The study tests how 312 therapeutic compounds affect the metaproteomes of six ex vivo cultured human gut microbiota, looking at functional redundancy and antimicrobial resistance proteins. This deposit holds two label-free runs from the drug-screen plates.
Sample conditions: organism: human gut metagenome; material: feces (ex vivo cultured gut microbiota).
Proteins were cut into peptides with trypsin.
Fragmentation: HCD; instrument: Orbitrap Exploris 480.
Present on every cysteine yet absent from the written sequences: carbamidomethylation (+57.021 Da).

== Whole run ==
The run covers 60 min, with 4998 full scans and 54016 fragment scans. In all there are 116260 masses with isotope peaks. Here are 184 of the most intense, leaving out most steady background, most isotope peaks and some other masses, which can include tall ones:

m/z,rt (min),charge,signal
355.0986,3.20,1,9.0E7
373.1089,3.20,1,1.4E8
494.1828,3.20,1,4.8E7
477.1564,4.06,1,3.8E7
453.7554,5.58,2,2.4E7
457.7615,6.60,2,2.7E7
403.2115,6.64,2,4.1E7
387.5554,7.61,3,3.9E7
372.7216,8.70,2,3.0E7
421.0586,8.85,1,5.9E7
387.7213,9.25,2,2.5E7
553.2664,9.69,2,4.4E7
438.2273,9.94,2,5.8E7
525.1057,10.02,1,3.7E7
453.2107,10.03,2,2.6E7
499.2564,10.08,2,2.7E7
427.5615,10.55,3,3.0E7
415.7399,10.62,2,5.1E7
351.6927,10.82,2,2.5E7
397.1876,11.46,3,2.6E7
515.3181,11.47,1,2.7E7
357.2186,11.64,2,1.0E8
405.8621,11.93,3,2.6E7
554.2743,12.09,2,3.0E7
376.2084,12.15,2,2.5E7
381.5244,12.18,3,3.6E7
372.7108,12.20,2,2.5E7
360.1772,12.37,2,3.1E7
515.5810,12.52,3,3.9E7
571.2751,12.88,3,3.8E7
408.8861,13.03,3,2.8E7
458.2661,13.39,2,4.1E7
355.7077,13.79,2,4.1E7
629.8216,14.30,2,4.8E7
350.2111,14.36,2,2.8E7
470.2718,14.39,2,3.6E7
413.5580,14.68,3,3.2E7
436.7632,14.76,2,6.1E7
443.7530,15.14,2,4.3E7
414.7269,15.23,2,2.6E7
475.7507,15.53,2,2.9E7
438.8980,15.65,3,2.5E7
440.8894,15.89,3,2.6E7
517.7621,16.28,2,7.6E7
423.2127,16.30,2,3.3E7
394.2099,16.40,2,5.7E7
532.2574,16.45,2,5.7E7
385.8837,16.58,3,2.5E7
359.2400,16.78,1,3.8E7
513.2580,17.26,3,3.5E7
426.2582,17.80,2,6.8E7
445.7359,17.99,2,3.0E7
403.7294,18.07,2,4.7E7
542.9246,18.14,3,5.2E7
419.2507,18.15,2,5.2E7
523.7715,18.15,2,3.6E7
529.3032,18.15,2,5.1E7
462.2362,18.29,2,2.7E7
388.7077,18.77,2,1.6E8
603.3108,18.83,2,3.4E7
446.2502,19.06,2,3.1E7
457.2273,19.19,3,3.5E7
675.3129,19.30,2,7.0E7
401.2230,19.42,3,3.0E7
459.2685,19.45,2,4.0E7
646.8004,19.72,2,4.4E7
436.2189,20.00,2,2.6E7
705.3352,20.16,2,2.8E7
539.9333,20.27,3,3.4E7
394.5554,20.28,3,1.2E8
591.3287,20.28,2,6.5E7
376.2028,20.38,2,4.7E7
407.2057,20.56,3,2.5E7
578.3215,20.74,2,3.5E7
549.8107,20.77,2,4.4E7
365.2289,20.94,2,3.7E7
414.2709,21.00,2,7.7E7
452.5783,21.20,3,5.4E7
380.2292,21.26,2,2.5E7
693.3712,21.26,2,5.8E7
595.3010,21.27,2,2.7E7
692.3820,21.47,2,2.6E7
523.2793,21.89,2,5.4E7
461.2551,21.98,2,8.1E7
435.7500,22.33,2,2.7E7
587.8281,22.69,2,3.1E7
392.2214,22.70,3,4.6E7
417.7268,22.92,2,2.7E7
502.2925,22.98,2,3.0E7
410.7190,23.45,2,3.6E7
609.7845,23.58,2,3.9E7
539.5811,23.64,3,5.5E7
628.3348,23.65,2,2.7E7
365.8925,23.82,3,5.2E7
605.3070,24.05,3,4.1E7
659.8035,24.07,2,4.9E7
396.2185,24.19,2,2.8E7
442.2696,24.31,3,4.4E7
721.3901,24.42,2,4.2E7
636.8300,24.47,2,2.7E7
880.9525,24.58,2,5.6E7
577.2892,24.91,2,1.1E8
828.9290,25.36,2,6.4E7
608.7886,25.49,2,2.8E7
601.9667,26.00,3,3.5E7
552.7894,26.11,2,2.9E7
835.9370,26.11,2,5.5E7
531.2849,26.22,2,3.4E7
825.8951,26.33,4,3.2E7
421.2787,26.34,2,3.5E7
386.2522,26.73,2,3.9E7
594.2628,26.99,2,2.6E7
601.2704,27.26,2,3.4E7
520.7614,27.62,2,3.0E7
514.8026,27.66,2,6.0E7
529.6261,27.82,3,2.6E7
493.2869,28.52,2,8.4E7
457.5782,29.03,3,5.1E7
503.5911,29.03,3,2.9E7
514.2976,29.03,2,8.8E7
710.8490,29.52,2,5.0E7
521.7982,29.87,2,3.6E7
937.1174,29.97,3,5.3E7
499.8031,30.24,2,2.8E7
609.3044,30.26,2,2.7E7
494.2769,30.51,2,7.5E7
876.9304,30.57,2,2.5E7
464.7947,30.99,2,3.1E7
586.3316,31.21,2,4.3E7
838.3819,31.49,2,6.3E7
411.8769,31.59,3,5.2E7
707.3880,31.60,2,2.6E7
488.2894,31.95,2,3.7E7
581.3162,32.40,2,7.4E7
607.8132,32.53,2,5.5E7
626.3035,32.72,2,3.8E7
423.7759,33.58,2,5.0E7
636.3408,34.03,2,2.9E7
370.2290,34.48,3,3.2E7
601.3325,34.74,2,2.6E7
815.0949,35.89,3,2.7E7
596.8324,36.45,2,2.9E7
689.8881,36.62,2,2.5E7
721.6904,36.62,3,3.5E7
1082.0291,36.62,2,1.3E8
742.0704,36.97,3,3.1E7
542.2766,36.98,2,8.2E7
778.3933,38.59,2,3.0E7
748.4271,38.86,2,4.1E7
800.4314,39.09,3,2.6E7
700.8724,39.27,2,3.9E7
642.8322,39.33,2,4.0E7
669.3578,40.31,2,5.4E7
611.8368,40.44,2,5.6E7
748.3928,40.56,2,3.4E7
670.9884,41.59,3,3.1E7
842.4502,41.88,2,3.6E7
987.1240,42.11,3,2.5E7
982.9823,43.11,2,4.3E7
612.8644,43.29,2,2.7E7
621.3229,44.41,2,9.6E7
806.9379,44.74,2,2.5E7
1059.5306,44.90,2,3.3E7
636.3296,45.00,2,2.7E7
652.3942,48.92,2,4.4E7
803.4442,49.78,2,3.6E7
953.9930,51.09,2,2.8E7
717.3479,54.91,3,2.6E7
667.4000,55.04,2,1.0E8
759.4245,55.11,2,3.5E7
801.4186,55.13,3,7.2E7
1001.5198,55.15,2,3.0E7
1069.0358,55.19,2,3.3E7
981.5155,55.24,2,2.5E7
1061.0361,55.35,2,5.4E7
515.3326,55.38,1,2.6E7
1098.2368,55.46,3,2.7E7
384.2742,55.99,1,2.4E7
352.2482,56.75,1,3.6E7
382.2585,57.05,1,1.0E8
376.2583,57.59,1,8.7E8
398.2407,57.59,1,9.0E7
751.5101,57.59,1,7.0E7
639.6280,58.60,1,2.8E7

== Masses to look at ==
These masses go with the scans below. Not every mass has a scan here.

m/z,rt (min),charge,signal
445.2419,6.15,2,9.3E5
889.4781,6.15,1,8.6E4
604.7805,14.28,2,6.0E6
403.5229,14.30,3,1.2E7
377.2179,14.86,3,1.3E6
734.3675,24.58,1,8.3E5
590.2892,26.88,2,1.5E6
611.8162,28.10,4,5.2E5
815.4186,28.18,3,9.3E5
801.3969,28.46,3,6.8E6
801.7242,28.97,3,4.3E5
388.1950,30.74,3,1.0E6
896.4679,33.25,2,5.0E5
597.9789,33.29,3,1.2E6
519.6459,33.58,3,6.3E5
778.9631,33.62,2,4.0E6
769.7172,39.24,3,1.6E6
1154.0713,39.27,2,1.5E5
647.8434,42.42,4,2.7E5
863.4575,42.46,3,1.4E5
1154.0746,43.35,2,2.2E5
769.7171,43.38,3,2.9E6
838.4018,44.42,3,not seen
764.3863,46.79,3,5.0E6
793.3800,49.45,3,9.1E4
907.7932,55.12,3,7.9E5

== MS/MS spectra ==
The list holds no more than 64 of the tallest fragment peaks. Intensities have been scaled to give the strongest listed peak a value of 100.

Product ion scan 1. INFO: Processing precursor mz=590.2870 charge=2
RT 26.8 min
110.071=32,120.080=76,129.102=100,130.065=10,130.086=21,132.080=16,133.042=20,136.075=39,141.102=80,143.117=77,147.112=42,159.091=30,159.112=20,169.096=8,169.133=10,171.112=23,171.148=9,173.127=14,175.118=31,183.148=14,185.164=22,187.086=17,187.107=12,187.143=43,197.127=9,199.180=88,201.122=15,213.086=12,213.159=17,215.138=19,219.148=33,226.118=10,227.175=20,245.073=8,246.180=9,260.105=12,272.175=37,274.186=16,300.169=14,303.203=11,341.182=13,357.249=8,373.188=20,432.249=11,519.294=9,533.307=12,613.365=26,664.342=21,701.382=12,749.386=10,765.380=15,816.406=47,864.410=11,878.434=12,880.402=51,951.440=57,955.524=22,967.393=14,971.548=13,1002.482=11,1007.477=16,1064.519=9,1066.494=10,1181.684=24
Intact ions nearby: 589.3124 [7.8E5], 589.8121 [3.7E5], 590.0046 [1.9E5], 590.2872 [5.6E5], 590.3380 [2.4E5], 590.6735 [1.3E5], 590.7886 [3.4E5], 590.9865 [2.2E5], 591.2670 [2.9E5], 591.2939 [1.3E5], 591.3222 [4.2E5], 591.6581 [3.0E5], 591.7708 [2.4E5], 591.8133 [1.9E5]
Top candidate: LWDSVM(ox)EGVK (confidence 0.99)
Fragment ions: 147.112 (y_1+); 246.180 (y_2+); 303.203 (y_3+); 432.249 (y_4+); 765.380 (y_7+); 880.402 (y_8+); 1066.494 (y_9+); 300.169 (b_2+); 129.102 (y_1-H2O+); 130.086 (y_1-NH3+); 701.382 (y_7-CH4SO+); 816.406 (y_8-CH4SO+); 1002.482 (y_9-CH4SO+); 272.175 (a_2+); 159.091 (Imm-W)

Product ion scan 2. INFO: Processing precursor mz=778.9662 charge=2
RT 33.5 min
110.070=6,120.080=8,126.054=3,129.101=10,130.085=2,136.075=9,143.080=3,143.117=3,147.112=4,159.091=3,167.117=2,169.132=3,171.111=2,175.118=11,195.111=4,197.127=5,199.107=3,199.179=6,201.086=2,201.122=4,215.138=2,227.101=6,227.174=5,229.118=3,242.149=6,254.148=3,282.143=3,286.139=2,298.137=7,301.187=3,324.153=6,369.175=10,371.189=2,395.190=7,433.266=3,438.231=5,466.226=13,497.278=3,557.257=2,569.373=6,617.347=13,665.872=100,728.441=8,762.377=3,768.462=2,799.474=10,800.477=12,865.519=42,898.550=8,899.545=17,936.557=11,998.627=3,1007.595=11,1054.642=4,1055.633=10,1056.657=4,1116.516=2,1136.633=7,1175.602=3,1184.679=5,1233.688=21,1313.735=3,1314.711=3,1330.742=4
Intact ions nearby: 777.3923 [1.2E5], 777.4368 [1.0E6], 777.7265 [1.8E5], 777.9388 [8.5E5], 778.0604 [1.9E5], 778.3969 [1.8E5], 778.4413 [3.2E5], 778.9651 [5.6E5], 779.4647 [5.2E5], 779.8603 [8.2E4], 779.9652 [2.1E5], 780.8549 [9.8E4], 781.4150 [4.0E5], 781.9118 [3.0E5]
Top candidate: LLPPEAAPAQPILAR (confidence 0.90)
Fragment ions: 175.118 (y_1+); 569.373 (y_5+); 768.462 (y_7+); 865.519 (y_8+); 433.266 (y_8++); 936.557 (y_9+); 1007.595 (y_10+); 1136.633 (y_11+); 1233.688 (y_12+); 617.347 (y_12++); 1330.742 (y_13+); 665.872 (y_13++); 227.174 (b_2+); 199.179 (a_2+); 167.117 (int PP-CO); 195.111 (int PP); 199.107 (int PE-CO); 201.086 (int EA); 227.101 (int PE); 298.137 (int PEA); 324.153 (int PPE); 369.175 (int PEAA); 395.190 (int PPEA); 466.226 (int PPEAA)
Probably co-isolated: AAVEEGVVAGGGVALVR, 2+, precursor 777.44. Ions: 143.080 (b_2+); 242.149 (b_3+); 371.189 (b_4+); 557.257 (b_6+); 728.441 (y_8+); 799.474 (y_9+)

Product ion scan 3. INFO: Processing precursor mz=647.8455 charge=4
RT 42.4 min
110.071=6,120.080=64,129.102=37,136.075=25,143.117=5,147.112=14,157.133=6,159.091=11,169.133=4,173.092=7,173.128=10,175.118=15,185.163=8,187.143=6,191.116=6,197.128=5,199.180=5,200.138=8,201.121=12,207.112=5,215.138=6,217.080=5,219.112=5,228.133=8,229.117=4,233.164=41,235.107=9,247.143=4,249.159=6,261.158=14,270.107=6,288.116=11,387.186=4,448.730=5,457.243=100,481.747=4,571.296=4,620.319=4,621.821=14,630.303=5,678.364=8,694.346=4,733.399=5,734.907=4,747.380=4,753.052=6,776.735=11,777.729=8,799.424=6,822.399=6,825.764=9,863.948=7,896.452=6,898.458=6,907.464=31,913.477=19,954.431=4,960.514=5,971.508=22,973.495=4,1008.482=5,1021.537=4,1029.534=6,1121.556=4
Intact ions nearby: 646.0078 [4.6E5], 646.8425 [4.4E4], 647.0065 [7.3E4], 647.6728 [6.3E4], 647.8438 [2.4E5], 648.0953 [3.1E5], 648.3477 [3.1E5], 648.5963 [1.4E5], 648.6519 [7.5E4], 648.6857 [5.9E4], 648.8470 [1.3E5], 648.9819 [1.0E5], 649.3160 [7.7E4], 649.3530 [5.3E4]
Top candidate: IFADTVKSEELLTLDPEEINRR (confidence 0.99)
Fragment ions: 175.118 (y_1+); 913.477 (y_7+); 457.243 (y_7++); 571.296 (y_9++); 621.821 (y_10++); 678.364 (y_11++); 734.907 (y_12++); 799.424 (y_13++); 863.948 (y_14++); 907.464 (y_15++); 971.508 (y_16++); 753.052 (y_19+++); 776.735 (y_20+++); 825.764 (y_21+++); 261.158 (b_2+); 896.452 (y_7-NH3+); 448.730 (y_7-NH3++); 898.458 (y_15-H2O++); 973.495 (b_9-H2O+); 233.164 (a_2+); 173.128 (int TV-CO); 187.143 (int LT-CO); 191.116 (int FA-CO); 197.128 (int LT-H2O); 200.138 (int IN-CO); 201.121 (int TV); 215.138 (int LT); 217.080 (int DT); 219.112 (int FA); 228.133 (int IN); 229.117 (int LD); 270.107 (int ADT-H2O); 288.116 (int ADT); 387.186 (int ADTV); 120.080 (Imm-F)

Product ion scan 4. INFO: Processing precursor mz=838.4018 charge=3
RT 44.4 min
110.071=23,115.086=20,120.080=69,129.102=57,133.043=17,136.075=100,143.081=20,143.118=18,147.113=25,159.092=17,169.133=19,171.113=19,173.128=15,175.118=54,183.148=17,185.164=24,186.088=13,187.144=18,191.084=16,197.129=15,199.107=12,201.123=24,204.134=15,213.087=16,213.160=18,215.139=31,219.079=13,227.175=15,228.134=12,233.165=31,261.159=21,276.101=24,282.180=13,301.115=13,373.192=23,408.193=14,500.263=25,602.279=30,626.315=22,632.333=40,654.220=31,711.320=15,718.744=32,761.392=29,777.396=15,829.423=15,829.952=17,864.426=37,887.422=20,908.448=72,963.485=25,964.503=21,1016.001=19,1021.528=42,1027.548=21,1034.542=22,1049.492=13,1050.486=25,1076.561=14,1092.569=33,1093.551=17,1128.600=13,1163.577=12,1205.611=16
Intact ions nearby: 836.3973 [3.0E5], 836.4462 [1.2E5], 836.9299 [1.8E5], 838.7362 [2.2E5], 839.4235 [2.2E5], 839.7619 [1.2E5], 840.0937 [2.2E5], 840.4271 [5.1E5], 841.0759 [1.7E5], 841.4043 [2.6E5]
Top candidate: M(ox)APQGTITAYADNAAIFEGAEVTR (confidence 0.90)
Fragment ions: 175.118 (y_1+); 632.333 (y_6+); 908.448 (y_8+); 1021.528 (y_9+); 1092.569 (y_10+); 219.079 (b_2+); 887.422 (b_9+); 1050.486 (b_10+); 191.084 (a_2+); 301.115 (int ADN); 120.080 (Imm-F); 136.075 (Imm-Y)

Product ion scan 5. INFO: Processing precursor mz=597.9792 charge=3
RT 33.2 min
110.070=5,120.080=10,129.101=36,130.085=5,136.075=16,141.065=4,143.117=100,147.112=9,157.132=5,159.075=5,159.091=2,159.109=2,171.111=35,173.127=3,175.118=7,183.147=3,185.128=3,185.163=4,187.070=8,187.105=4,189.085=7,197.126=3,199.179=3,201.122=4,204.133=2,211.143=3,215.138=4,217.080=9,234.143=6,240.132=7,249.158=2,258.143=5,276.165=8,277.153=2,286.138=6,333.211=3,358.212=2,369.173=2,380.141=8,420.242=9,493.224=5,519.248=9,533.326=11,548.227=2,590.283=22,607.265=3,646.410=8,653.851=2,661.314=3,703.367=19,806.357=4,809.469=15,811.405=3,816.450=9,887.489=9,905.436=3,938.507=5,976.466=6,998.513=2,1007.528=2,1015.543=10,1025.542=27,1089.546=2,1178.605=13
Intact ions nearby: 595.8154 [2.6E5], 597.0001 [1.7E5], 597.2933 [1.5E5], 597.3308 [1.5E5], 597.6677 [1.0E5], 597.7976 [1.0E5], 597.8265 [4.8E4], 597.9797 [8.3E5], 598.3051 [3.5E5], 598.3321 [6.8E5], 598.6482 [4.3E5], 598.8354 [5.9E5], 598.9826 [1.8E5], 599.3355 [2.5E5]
Top candidate: AVDAEKYQALLANETR (confidence 0.99)
Fragment ions: 175.118 (y_1+); 276.165 (y_2+); 519.248 (y_4+); 590.283 (y_5+); 703.367 (y_6+); 816.450 (y_7+); 887.489 (y_8+); 1015.543 (y_9+); 1178.605 (y_10+); 653.851 (y_11++); 811.405 (y_14++); 171.111 (b_2+); 286.138 (b_3+); 905.436 (b_8+); 976.466 (b_9+); 1089.546 (b_10+); 998.513 (y_9-NH3+); 143.117 (a_2+); 258.143 (a_3+); 157.132 (int AL-CO); 159.075 (int DA-CO); 185.128 (int AL); 187.070 (int DA); 136.075 (Imm-Y)

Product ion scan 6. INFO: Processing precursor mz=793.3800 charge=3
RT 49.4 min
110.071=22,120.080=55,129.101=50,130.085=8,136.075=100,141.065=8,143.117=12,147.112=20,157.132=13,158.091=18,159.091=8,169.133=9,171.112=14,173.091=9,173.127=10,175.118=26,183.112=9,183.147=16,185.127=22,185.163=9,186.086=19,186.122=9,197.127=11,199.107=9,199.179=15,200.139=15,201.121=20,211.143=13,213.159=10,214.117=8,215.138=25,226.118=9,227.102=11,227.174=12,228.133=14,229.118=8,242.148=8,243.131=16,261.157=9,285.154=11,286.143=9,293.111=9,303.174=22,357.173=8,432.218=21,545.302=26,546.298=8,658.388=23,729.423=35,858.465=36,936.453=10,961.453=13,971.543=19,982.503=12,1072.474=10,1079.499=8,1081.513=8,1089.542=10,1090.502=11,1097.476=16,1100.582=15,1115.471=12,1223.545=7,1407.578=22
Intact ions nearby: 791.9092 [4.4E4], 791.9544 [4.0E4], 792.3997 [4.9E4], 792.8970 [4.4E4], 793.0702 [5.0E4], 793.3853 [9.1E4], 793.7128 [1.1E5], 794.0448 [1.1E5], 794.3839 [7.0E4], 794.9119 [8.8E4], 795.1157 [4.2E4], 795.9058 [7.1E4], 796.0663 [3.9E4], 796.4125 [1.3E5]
Top candidate: NAVENHFDTSYELEALLEQR (confidence 0.99)
Fragment ions: 175.118 (y_1+); 303.174 (y_2+); 432.218 (y_3+); 545.302 (y_4+); 658.388 (y_5+); 729.423 (y_6+); 858.465 (y_7+); 971.543 (y_8+); 1100.582 (y_9+); 186.086 (b_2+); 285.154 (b_3+); 1115.471 (b_10+); 1407.578 (b_12+); 158.091 (a_2+); 143.117 (int AV-CO); 157.132 (int AL-CO); 171.112 (int AV); 185.127 (int AL); 199.179 (int LL-CO); 201.121 (int VE-CO); 215.138 (int EL-CO); 227.174 (int LL); 229.118 (int VE); 243.131 (int EL); 293.111 (int YE); 110.071 (Imm-H); 120.080 (Imm-F); 136.075 (Imm-Y)

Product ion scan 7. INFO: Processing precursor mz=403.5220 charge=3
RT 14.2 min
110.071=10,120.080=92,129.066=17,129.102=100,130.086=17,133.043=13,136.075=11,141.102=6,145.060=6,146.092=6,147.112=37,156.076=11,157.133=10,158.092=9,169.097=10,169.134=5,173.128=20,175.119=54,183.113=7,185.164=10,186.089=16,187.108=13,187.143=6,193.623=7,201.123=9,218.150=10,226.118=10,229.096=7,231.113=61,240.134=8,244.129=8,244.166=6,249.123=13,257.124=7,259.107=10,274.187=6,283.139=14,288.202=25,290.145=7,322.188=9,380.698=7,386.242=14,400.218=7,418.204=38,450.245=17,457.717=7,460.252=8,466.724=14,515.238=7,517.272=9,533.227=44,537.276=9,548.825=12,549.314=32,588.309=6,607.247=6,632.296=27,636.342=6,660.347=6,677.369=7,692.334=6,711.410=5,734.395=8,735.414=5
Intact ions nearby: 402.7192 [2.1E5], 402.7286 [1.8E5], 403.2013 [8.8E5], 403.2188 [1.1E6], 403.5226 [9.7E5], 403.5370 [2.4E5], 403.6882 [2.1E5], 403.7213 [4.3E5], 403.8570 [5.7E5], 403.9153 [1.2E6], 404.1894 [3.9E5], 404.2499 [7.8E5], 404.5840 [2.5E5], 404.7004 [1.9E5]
Top candidate: EFGDKVDGADR (confidence 0.99)
Fragment ions: 175.119 (y_1+); 290.145 (y_2+); 418.204 (y_4+); 533.227 (y_5+); 632.296 (y_6+); 380.698 (y_7++); 466.724 (y_9++); 158.092 (y_1-NH3+); 457.717 (y_9-H2O++); 259.107 (b_2-H2O+); 249.123 (a_2+); 400.218 (int GDKV); 120.080 (Imm-F)

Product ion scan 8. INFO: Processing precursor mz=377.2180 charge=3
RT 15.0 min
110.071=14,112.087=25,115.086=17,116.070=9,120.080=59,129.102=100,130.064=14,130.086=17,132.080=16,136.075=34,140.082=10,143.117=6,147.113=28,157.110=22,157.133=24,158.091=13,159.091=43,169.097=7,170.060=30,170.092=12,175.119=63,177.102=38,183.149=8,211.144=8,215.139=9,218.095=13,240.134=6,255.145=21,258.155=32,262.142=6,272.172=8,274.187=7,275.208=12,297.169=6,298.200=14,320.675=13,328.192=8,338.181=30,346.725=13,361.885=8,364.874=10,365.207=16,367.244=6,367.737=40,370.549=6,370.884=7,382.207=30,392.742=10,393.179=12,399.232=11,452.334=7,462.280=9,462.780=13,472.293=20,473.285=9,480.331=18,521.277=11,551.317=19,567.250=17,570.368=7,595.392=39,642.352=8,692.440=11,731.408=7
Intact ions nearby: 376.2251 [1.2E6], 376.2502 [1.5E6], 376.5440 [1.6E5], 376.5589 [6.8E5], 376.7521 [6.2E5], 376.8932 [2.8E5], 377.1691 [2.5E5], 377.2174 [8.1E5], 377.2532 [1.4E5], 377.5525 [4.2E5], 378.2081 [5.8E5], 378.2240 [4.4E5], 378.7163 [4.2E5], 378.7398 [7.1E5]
Top candidate: KGVNPLKMDK (confidence 0.90)
Fragment ions: 147.113 (y_1+); 262.142 (y_2+); 393.179 (y_3+); 521.277 (y_4+); 731.408 (y_6+); 399.232 (b_4+); 129.102 (y_1-H2O+); 130.086 (y_1-NH3+); 169.097 (b_2-NH3+); 382.207 (b_4-NH3+); 240.134 (b_5-NH3++)

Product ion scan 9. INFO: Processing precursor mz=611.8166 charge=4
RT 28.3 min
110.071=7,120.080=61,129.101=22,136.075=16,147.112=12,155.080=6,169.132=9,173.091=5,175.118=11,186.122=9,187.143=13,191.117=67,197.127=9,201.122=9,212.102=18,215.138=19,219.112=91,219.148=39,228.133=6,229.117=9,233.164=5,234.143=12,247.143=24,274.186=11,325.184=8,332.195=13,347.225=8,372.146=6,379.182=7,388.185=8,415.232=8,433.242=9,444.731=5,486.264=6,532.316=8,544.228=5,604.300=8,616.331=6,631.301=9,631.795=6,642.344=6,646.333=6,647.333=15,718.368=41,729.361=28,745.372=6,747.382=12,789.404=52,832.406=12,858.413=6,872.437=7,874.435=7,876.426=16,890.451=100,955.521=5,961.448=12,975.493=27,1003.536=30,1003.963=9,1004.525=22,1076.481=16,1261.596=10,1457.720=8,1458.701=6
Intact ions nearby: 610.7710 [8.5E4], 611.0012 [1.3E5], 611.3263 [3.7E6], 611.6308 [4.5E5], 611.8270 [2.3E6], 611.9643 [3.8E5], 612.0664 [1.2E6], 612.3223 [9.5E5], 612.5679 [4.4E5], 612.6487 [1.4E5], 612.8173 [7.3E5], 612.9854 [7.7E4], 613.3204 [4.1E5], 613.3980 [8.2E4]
Top candidate: IPNLPHESVPVGKDESENVEVR (confidence 0.90)
Fragment ions: 175.118 (y_1+); 274.186 (y_2+); 616.331 (y_5+); 745.372 (y_6+); 832.406 (y_7+); 961.448 (y_8+); 1076.481 (y_9+); 1261.596 (y_11+); 631.301 (y_11++); 1457.720 (y_13+); 729.361 (y_13++); 325.184 (b_3+); 444.731 (b_8++); 110.071 (Imm-H)
Probably co-isolated: FVVETADAEIK, 2+, precursor 611.33. Ions: 147.112 (y_1+); 247.143 (b_2+); 646.333 (y_6+); 647.333 (b_6+); 747.382 (y_7+); 876.426 (y_8+); 975.493 (y_9+)

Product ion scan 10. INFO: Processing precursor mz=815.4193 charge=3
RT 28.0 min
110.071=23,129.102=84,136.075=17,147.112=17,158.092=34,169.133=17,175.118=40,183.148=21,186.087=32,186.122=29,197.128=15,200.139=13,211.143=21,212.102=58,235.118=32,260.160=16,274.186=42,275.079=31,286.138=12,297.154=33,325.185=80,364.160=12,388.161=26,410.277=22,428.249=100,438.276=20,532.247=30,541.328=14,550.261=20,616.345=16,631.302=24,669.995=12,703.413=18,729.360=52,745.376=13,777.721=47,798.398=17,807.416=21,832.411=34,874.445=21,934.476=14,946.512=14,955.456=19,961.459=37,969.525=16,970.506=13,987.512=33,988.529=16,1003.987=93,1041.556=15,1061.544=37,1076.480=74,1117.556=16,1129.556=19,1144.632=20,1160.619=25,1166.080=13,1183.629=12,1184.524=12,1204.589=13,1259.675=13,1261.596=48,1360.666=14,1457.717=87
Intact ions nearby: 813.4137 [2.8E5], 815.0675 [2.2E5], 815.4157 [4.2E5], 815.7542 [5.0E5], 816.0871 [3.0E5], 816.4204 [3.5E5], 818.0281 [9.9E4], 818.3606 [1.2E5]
Same neutral mass as scan 9, at another charge and at about the same time. Shared peaks include that scan's y_6+, y_7+, y_8+, y_9+, y_11+, y_11++, y_13+ and y_13++.
Top candidate: IPNLPHESVPVGKDESENVEVR (confidence 0.99)
Fragment ions: 175.118 (y_1+); 274.186 (y_2+); 616.345 (y_5+); 745.376 (y_6+); 832.411 (y_7+); 961.459 (y_8+); 1076.480 (y_9+); 1204.589 (y_10+); 1261.596 (y_11+); 631.302 (y_11++); 1360.666 (y_12+); 1457.717 (y_13+); 729.360 (y_13++); 955.456 (y_17++); 1003.987 (y_18++); 1117.556 (y_20++); 1166.080 (y_21++); 777.721 (y_21+++); 211.143 (b_2+); 325.185 (b_3+); 438.276 (b_4+); 987.512 (b_9+); 1183.629 (b_11+); 158.092 (y_1-NH3+); 970.506 (b_9-NH3+); 798.398 (b_15-NH3++); 183.148 (a_2+); 410.277 (a_4+); 169.133 (int VP-CO); 186.122 (int GK); 197.128 (int VP); 212.102 (int PN); 235.118 (int PH); 364.160 (int PHE); 550.261 (int PHESV); 110.071 (Imm-H)

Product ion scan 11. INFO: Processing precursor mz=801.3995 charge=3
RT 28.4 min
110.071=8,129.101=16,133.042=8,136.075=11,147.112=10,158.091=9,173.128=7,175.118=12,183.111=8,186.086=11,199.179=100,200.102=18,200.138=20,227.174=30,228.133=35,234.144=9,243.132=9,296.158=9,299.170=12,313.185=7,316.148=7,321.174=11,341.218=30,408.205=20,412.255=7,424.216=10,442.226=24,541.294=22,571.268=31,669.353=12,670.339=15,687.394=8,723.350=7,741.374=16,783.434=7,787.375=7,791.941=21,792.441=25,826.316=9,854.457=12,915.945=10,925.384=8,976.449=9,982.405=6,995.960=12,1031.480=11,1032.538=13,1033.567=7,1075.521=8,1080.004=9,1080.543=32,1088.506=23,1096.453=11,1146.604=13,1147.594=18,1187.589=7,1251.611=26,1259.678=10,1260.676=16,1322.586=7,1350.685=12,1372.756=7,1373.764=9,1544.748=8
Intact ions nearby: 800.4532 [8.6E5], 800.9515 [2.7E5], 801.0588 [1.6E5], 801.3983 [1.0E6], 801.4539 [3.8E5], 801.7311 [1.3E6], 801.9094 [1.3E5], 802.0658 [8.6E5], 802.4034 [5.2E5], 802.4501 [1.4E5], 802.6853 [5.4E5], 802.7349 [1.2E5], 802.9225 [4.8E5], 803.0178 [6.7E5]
Top candidate: IINACSQAGHVGNPELAVYSSSK (confidence 0.99)
Fragment ions: 147.112 (y_1+); 234.144 (y_2+); 321.174 (y_3+); 408.205 (y_4+); 571.268 (y_5+); 670.339 (y_6+); 741.374 (y_7+); 854.457 (y_8+); 1080.543 (y_10+); 1251.611 (y_12+); 1350.685 (y_13+); 1544.748 (y_15+); 915.945 (y_18++); 995.960 (y_19++); 1031.480 (y_20++); 1088.506 (y_21++); 227.174 (b_2+); 341.218 (b_3+); 412.255 (b_4+); 787.375 (b_7+); 129.101 (y_1-H2O+); 199.179 (a_2+); 158.091 (int NA-CO); 186.086 (int NA); 200.102 (int QA); 200.138 (int IN-CO); 228.133 (int IN); 243.132 (int EL); 299.170 (int INA); 110.071 (Imm-H); 133.042 (Imm-C(cam)); 136.075 (Imm-Y)

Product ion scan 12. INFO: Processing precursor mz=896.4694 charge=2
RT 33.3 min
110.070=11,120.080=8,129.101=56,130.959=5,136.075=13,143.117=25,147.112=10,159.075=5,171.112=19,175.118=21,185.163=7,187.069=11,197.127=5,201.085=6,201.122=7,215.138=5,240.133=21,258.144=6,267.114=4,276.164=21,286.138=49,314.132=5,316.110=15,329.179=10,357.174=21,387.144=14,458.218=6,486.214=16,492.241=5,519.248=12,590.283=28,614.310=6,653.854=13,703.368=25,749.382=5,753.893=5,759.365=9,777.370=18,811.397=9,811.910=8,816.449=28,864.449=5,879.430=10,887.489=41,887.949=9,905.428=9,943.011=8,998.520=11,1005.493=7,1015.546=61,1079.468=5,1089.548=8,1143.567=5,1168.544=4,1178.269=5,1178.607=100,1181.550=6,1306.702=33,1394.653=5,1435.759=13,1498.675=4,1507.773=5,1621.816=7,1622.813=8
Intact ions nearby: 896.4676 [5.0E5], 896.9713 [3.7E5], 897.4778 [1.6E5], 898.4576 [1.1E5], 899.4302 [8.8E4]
Same neutral mass as scan 5, at another charge and at about the same time. Recurring here: scan 5's y_4+, y_5+, y_6+, y_7+, y_8+, y_9+, y_10+ and y_11++.
Top candidate: AVDAEKYQALLANETR (confidence 0.99)
Fragment ions: 175.118 (y_1+); 276.164 (y_2+); 519.248 (y_4+); 590.283 (y_5+); 703.368 (y_6+); 816.449 (y_7+); 887.489 (y_8+); 1015.546 (y_9+); 1178.607 (y_10+); 1306.702 (y_11+); 653.854 (y_11++); 753.893 (y_13++); 1621.816 (y_14+); 171.112 (b_2+); 286.138 (b_3+); 357.174 (b_4+); 486.214 (b_5+); 614.310 (b_6+); 777.370 (b_7+); 905.428 (b_8+); 1089.548 (b_10+); 998.520 (y_9-NH3+); 759.365 (b_7-H2O+); 143.117 (a_2+); 258.144 (a_3+); 329.179 (a_4+); 458.218 (a_5+); 749.382 (a_7+); 887.949 (precursor-NH3++); 159.075 (int DA-CO); 187.069 (int DA); 201.085 (int AE); 316.110 (int DAE); 492.241 (int AEKY); 136.075 (Imm-Y); 1622.813 (y_14+ isotope)

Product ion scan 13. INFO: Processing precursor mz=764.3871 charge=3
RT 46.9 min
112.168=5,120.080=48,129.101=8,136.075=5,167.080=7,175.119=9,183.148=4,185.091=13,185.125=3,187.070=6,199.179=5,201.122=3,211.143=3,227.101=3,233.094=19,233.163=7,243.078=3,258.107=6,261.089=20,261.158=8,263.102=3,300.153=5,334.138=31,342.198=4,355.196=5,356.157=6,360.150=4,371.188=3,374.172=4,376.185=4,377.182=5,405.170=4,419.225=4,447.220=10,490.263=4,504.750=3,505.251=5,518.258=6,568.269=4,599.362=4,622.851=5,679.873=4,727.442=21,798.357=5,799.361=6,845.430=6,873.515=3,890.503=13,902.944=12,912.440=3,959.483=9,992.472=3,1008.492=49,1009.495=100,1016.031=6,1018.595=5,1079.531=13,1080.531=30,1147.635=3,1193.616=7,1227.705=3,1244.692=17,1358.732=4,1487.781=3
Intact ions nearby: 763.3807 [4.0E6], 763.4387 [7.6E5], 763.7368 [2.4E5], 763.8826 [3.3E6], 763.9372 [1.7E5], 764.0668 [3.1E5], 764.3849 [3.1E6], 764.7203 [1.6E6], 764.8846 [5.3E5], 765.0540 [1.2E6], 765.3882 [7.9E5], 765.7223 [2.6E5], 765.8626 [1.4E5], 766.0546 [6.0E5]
Top candidate: EMLLDAMENPEKYPQLTIR (confidence 0.99)
Fragment ions: 175.119 (y_1+); 727.442 (y_6+); 890.503 (y_7+); 1018.595 (y_8+); 1147.635 (y_9+); 1244.692 (y_10+); 622.851 (y_10++); 1358.732 (y_11+); 679.873 (y_11++); 1487.781 (y_12+); 845.430 (y_14++); 902.944 (y_15++); 959.483 (y_16++); 1016.031 (y_17++); 261.089 (b_2+); 374.172 (b_3+); 243.078 (b_2-H2O+); 356.157 (b_3-H2O+); 233.094 (a_2+); 300.153 (int LDA); 342.198 (int LLD); 355.196 (int PEK); 136.075 (Imm-Y)
Probably co-isolated: ADFLAPLTEYTER, 2+, precursor 763.38. Ions: 187.070 (b_2+); 334.138 (b_3+); 447.220 (b_4+); 518.258 (b_5+); 568.269 (y_4+); 798.357 (y_6+); 1008.492 (y_8+); 1079.531 (y_9+)

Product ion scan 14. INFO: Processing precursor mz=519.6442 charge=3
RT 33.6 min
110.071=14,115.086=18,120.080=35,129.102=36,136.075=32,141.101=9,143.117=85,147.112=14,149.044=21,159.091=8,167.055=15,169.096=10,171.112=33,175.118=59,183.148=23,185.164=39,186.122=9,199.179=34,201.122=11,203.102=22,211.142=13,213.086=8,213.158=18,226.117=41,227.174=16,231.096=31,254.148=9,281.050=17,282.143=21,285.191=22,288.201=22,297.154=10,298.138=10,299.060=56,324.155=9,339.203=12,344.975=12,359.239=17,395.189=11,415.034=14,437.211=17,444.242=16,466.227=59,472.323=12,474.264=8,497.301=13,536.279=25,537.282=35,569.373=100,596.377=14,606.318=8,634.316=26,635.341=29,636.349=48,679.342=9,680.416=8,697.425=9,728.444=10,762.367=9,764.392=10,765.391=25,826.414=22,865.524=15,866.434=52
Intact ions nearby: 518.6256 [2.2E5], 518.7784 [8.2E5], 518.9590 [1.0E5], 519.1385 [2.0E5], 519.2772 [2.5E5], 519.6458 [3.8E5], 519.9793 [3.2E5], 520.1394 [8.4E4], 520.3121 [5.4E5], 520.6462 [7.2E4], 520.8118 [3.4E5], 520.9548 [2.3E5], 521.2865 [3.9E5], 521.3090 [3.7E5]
Same neutral mass as scan 2, in a different charge state and at about the same time. The peaks in common include scan 2's b_2+, y_1+, y_5+ and y_8+.
Top candidate: LLPPEAAPAQPILAR (confidence 0.98)
Fragment ions: 175.118 (y_1+); 359.239 (y_3+); 472.323 (y_4+); 569.373 (y_5+); 285.191 (y_5++); 697.425 (y_6+); 865.524 (y_8+); 227.174 (b_2+); 199.179 (a_2+)

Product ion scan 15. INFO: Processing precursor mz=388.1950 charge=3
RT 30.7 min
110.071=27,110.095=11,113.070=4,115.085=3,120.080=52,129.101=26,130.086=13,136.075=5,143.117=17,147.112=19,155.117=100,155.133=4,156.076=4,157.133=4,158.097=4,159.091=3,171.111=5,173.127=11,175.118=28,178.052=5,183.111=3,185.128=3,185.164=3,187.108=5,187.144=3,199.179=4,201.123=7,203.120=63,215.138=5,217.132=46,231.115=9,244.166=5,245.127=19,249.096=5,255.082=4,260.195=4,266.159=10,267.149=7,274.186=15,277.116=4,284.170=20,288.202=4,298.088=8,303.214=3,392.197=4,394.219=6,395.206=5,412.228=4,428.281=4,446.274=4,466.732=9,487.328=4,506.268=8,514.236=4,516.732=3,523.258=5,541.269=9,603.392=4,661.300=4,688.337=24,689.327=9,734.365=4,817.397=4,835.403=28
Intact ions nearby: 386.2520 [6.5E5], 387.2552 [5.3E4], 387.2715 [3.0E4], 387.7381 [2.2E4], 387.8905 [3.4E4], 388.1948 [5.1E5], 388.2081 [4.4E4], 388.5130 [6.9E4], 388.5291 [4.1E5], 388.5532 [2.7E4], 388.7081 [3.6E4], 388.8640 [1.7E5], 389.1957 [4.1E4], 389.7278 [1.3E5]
Top candidate: VMPFFEQHK (confidence 0.99)
Fragment ions: 147.112 (y_1+); 284.170 (y_2+); 412.228 (y_3+); 541.269 (y_4+); 688.337 (y_5+); 835.403 (y_6+); 466.732 (y_7++); 231.115 (b_2+); 129.101 (y_1-H2O+); 130.086 (y_1-NH3+); 266.159 (y_2-H2O+); 394.219 (y_3-H2O+); 395.206 (y_3-NH3+); 523.258 (y_4-H2O+); 817.397 (y_6-H2O+); 203.120 (a_2+); 392.197 (int PFF); 110.071 (Imm-H); 120.080 (Imm-F)

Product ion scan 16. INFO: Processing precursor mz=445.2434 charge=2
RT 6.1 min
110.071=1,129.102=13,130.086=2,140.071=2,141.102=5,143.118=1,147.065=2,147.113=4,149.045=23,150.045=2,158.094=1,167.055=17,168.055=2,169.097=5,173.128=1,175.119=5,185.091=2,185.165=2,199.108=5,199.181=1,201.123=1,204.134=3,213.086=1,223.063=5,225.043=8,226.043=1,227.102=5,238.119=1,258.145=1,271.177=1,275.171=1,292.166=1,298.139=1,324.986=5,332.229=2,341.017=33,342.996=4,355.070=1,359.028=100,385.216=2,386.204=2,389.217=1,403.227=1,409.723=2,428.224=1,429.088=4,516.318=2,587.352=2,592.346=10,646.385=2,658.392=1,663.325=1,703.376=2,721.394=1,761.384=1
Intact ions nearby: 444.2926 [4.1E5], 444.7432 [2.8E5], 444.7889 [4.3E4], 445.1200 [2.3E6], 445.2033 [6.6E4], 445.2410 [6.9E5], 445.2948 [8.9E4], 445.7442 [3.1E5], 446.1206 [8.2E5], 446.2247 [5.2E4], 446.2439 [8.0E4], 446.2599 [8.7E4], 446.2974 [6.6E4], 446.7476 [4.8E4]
Top candidate: APEPYKGK (confidence 0.90)
Fragment ions: 147.113 (y_1+); 204.134 (y_2+); 332.229 (y_3+); 592.346 (y_5+); 721.394 (y_6+); 409.723 (y_7++); 169.097 (b_2+); 298.139 (b_3+); 129.102 (y_1-H2O+); 130.086 (y_1-NH3+); 703.376 (y_6-H2O+); 141.102 (a_2+)

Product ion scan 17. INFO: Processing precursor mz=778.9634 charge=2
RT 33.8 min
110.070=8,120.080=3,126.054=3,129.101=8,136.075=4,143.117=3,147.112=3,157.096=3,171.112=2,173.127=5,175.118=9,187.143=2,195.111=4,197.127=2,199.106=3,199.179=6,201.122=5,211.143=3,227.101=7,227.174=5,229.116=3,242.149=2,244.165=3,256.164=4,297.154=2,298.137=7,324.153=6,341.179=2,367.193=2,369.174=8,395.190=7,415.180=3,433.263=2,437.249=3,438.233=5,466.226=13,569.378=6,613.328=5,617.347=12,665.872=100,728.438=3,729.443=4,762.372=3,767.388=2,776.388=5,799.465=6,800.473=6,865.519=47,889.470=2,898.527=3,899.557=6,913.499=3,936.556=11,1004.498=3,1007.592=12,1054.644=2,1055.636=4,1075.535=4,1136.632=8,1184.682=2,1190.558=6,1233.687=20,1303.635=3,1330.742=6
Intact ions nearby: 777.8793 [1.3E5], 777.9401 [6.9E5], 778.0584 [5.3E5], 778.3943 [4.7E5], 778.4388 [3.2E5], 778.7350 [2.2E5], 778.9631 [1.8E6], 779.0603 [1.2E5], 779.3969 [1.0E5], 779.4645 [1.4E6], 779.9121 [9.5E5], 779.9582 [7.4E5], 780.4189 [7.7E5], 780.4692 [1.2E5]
The same neutral mass as scan 14, in a different charge state and at about the same time. Shared peaks include that scan's b_2+, y_1+, y_5+ and y_8+.
Top candidate: LLPPEAAPAQPILAR (confidence 0.99)
Fragment ions: 175.118 (y_1+); 569.378 (y_5+); 865.519 (y_8+); 433.263 (y_8++); 936.556 (y_9+); 1007.592 (y_10+); 1136.632 (y_11+); 1233.687 (y_12+); 617.347 (y_12++); 1330.742 (y_13+); 665.872 (y_13++); 227.174 (b_2+); 199.179 (a_2+); 195.111 (int PP); 199.106 (int PE-CO); 211.143 (int LP); 227.101 (int PE); 297.154 (int PAQ); 298.137 (int PEA); 324.153 (int PPE); 369.174 (int PEAA); 395.190 (int PPEA); 466.226 (int PPEAA)

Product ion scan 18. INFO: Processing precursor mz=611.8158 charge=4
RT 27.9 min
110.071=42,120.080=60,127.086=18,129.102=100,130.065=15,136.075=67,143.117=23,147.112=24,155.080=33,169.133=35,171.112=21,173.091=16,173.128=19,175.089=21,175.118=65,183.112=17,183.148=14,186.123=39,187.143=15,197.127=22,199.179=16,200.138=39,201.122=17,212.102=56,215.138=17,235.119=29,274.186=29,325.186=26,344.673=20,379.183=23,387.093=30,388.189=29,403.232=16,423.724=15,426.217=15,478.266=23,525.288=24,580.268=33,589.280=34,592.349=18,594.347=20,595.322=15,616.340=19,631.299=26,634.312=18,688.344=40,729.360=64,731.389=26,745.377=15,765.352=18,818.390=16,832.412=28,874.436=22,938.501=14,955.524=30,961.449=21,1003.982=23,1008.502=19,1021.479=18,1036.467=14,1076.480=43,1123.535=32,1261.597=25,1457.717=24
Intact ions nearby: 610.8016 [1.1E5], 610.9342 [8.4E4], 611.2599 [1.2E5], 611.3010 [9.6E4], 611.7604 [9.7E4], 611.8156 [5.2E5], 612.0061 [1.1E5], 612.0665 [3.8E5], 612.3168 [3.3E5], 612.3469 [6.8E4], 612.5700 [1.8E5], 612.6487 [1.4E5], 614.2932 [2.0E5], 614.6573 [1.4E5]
The same neutral mass as scan 10, at another charge and at about the same time. Recurring here: that scan's y_7+, y_8+, y_9+, y_11+, y_11++, y_13+, y_13++ and y_18++.
Top candidate: IPNLPHESVPVGKDESENVEVR (confidence 0.99)
Fragment ions: 175.118 (y_1+); 274.186 (y_2+); 403.232 (y_3+); 616.340 (y_5+); 745.377 (y_6+); 832.412 (y_7+); 961.449 (y_8+); 1076.480 (y_9+); 1261.597 (y_11+); 631.299 (y_11++); 1457.717 (y_13+); 729.360 (y_13++); 1003.982 (y_18++); 325.186 (b_3+); 183.148 (a_2+); 110.071 (Imm-H)

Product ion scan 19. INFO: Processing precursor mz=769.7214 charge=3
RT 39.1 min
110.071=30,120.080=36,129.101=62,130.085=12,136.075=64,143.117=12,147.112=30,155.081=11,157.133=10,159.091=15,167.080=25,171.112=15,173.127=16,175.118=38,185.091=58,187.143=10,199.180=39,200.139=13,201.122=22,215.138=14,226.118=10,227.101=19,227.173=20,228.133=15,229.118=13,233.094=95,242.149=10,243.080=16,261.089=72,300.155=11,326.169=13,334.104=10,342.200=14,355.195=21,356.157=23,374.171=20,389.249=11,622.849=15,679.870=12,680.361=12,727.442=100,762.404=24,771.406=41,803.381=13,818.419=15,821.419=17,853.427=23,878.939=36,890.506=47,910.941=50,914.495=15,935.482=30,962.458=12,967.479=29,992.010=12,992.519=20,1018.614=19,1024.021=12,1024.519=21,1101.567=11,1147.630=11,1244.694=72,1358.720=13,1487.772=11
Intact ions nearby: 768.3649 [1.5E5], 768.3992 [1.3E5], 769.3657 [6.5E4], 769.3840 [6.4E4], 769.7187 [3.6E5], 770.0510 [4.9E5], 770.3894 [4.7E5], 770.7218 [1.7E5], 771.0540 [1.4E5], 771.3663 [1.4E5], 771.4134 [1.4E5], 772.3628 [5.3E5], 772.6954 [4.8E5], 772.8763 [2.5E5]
Relative to scan 13, this peptide measures about 16.00 Da heavier. Recurring here: scan 13's y_6+, y_7+, y_9+, y_10+, y_10++, y_11+, y_11++ and y_12+. Shifted by that mass, divided by the ion's charge: scan 13's y_14++ to 853.427, y_15++ to 910.941, y_16++ to 967.479, y_17++ to 1024.021.
Top candidate: EMLLDAM(ox)ENPEKYPQLTIR (confidence 0.99)
Fragment ions: 175.118 (y_1+); 389.249 (y_3+); 727.442 (y_6+); 890.506 (y_7+); 1147.630 (y_9+); 1244.694 (y_10+); 622.849 (y_10++); 1358.720 (y_11+); 679.870 (y_11++); 1487.772 (y_12+); 853.427 (y_14++); 910.941 (y_15++); 967.479 (y_16++); 1024.021 (y_17++); 261.089 (b_2+); 374.171 (b_3+); 878.939 (y_15-CH4SO++); 935.482 (y_16-CH4SO++); 243.080 (b_2-H2O+); 356.157 (b_3-H2O+); 233.094 (a_2+); 187.143 (int LT-CO); 199.180 (int LL-CO); 201.122 (int LD-CO); 215.138 (int LT); 226.118 (int PQ); 227.101 (int PE); 227.173 (int LL); 229.118 (int LD); 242.149 (int QL); 300.155 (int LDA); 334.104 (int DAM(ox)); 342.200 (int LLD); 355.195 (int PEK); 136.075 (Imm-Y); 1024.519 (y_17++ isotope)

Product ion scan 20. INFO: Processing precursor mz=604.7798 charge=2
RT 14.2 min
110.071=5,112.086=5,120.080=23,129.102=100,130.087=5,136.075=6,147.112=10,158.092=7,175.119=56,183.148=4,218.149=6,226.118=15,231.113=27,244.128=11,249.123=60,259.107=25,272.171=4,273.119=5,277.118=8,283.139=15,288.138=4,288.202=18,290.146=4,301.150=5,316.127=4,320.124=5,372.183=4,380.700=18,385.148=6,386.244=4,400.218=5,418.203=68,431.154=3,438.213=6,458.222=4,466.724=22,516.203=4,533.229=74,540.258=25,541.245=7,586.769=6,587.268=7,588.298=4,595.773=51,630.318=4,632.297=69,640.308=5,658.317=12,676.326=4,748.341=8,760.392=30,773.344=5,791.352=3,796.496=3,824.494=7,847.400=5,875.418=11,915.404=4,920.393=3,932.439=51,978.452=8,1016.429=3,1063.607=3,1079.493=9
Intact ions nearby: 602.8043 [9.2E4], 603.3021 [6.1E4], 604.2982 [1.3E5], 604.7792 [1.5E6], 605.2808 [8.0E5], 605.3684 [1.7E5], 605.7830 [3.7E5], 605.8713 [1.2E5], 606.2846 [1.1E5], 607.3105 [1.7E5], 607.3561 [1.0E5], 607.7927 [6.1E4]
Same neutral mass as scan 7, at another charge and at about the same time. Shared peaks include that scan's y_1+, y_2+, y_4+, y_5+, y_6+, y_7++ and y_9++.
Top candidate: EFGDKVDGADR (confidence 0.99)
Fragment ions: 175.119 (y_1+); 290.146 (y_2+); 418.203 (y_4+); 533.229 (y_5+); 632.297 (y_6+); 760.392 (y_7+); 380.700 (y_7++); 875.418 (y_8+); 438.213 (y_8++); 932.439 (y_9+); 466.724 (y_9++); 540.258 (y_10++); 277.118 (b_2+); 676.326 (b_6+); 791.352 (b_7+); 158.092 (y_1-NH3+); 273.119 (y_2-NH3+); 516.203 (y_5-NH3+); 372.183 (y_7-NH3++); 259.107 (b_2-H2O+); 316.127 (b_3-H2O+); 431.154 (b_4-H2O+); 658.317 (b_6-H2O+); 773.344 (b_7-H2O+); 1016.429 (b_10-H2O+); 249.123 (a_2+); 595.773 (precursor-H2O++); 244.128 (int DK); 301.150 (int GDK); 320.124 (int FGD); 400.218 (int GDKV); 458.222 (int DKVD); 112.086 (Imm-R-NH3); 120.080 (Imm-F)

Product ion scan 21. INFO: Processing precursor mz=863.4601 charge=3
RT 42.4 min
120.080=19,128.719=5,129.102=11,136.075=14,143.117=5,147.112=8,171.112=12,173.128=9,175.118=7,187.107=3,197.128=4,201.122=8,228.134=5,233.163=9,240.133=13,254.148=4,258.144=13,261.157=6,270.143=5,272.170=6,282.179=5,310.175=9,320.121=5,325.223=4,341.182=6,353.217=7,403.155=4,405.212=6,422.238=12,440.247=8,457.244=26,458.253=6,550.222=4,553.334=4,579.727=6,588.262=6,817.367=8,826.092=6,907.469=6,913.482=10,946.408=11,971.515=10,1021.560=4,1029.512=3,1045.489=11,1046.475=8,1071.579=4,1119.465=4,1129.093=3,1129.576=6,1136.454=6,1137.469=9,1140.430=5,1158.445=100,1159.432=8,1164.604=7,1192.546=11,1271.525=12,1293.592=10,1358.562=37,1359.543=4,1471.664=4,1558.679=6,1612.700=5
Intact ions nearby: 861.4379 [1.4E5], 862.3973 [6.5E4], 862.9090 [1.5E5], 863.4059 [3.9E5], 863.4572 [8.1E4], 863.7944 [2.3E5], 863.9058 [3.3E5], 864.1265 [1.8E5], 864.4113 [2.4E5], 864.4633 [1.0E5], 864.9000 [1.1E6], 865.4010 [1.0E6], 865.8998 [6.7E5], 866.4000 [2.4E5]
The same neutral mass as scan 3, in a different charge state and at about the same time. Recurring here: scan 3's b_2+, y_1+, y_7+, y_7++, y_15++ and y_16++.
Top candidate: IFADTVKSEELLTLDPEEINRR (confidence 0.90)
Fragment ions: 175.118 (y_1+); 913.482 (y_7+); 457.244 (y_7++); 907.469 (y_15++); 971.515 (y_16++); 1071.579 (y_18++); 1129.093 (y_19++); 1164.604 (y_20++); 261.157 (b_2+); 1129.576 (b_20++); 233.163 (a_2+); 120.080 (Imm-F)

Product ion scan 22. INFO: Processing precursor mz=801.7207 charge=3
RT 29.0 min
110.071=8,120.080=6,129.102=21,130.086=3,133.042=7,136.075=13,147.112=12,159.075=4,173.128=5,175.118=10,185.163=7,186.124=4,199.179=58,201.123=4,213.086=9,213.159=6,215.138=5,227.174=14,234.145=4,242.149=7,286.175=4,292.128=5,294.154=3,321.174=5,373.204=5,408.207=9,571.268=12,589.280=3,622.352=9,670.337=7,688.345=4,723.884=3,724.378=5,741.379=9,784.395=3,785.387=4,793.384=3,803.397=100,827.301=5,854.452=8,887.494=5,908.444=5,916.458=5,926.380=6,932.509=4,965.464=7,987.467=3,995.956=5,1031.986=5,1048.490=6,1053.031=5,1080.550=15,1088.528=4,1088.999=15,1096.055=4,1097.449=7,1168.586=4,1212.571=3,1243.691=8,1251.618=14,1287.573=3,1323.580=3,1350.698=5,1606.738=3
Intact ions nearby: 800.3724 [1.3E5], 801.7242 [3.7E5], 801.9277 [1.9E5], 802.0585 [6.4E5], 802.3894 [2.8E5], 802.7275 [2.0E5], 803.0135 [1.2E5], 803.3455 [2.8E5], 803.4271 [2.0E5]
Relative to scan 11, this peptide measures about 0.96 Da heavier. The peaks in common include that scan's y_5+, y_6+, y_7+, y_8+, y_10+, y_12+, y_13+ and y_19++. Shifted by that mass, divided by the ion's charge: scan 11's y_21++ to 1088.999.
Top candidate: IIN(deam)ACSQAGHVGNPELAVYSSSK (confidence 0.85); IINACSQ(deam)AGHVGNPELAVYSSSK (confidence 0.05)
Fragment ions for the leading candidate: 147.112 (y_1+); 234.145 (y_2+); 321.174 (y_3+); 408.207 (y_4+); 571.268 (y_5+); 670.337 (y_6+); 741.379 (y_7+); 854.452 (y_8+); 1080.550 (y_10+); 1251.618 (y_12+); 1350.698 (y_13+); 995.956 (y_19++); 1088.999 (y_21++); 227.174 (b_2+); 129.102 (y_1-H2O+); 130.086 (y_1-NH3+); 589.280 (y_11-NH3++); 908.444 (b_18-NH3++); 199.179 (a_2+); 294.154 (int GHV); 110.071 (Imm-H); 133.042 (Imm-C(cam)); 136.075 (Imm-Y)

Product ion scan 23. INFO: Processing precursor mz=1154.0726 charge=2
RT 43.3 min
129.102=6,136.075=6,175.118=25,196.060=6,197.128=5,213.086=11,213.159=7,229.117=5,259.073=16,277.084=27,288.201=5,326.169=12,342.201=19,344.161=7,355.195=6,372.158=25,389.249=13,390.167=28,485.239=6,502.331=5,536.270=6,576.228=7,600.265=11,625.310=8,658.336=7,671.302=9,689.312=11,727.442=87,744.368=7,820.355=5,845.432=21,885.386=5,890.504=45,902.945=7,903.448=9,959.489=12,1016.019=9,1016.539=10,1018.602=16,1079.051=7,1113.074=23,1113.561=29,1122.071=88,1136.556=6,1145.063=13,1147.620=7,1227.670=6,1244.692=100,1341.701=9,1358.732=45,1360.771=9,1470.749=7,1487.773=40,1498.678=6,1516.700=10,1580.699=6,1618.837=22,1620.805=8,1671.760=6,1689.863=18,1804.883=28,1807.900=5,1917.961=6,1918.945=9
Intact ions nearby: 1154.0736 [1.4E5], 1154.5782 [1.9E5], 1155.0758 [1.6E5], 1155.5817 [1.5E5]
The same neutral mass as scan 19, in a different charge state, but 4 min later. A modification may sit on another residue here, which would move the fragments between the two sites. The peaks in common include that scan's y_1+, y_3+, y_6+, y_7+, y_10+, y_11+ and y_12+.
Top candidate: EM(ox)LLDAMENPEKYPQLTIR (confidence 0.99)
Fragment ions: 175.118 (y_1+); 288.201 (y_2+); 389.249 (y_3+); 502.331 (y_4+); 727.442 (y_6+); 890.504 (y_7+); 1018.602 (y_8+); 1244.692 (y_10+); 1358.732 (y_11+); 1487.773 (y_12+); 1689.863 (y_14+); 845.432 (y_14++); 1804.883 (y_15+); 902.945 (y_15++); 1917.961 (y_16+); 959.489 (y_16++); 1016.019 (y_17++); 277.084 (b_2+); 390.167 (b_3+); 689.312 (b_6+); 820.355 (b_7+); 1580.699 (b_13+); 1227.670 (y_10-NH3+); 1341.701 (y_11-NH3+); 1470.749 (y_12-NH3+); 213.086 (b_2-CH4SO+); 259.073 (b_2-H2O+); 326.169 (b_3-CH4SO+); 372.158 (b_3-H2O+); 485.239 (b_4-H2O+); 600.265 (b_5-H2O+); 671.302 (b_6-H2O+); 1516.700 (b_13-CH4SO+); 1122.071 (precursor-CH4SO++); 1145.063 (precursor-H2O++); 229.117 (int LD); 342.201 (int LLD); 355.195 (int PEK); 136.075 (Imm-Y); 903.448 (y_15++ isotope)

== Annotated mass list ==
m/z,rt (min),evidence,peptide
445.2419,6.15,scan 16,APEPYKGK
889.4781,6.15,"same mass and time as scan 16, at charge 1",APEPYKGK
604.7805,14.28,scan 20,EFGDKVDGADR
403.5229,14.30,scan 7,EFGDKVDGADR
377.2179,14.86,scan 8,KGVNPLKMDK
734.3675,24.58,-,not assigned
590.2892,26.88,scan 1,LWDSVM(ox)EGVK
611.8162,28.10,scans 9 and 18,IPNLPHESVPVGKDESENVEVR
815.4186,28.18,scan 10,IPNLPHESVPVGKDESENVEVR
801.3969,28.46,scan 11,IINACSQAGHVGNPELAVYSSSK
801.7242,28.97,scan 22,IIN(deam)ACSQAGHVGNPELAVYSSSK (site uncertain)
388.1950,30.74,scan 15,VMPFFEQHK
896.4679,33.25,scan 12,AVDAEKYQALLANETR
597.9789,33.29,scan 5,AVDAEKYQALLANETR
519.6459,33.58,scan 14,LLPPEAAPAQPILAR
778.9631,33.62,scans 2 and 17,LLPPEAAPAQPILAR
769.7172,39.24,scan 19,EMLLDAM(ox)ENPEKYPQLTIR
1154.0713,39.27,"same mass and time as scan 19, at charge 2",EMLLDAM(ox)ENPEKYPQLTIR
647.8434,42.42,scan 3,IFADTVKSEELLTLDPEEINRR
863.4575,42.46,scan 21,IFADTVKSEELLTLDPEEINRR
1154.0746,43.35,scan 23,EM(ox)LLDAMENPEKYPQLTIR
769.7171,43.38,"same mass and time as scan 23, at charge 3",EM(ox)LLDAMENPEKYPQLTIR
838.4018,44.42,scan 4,M(ox)APQGTITAYADNAAIFEGAEVTR
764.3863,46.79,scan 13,EMLLDAMENPEKYPQLTIR
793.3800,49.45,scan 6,NAVENHFDTSYELEALLEQR
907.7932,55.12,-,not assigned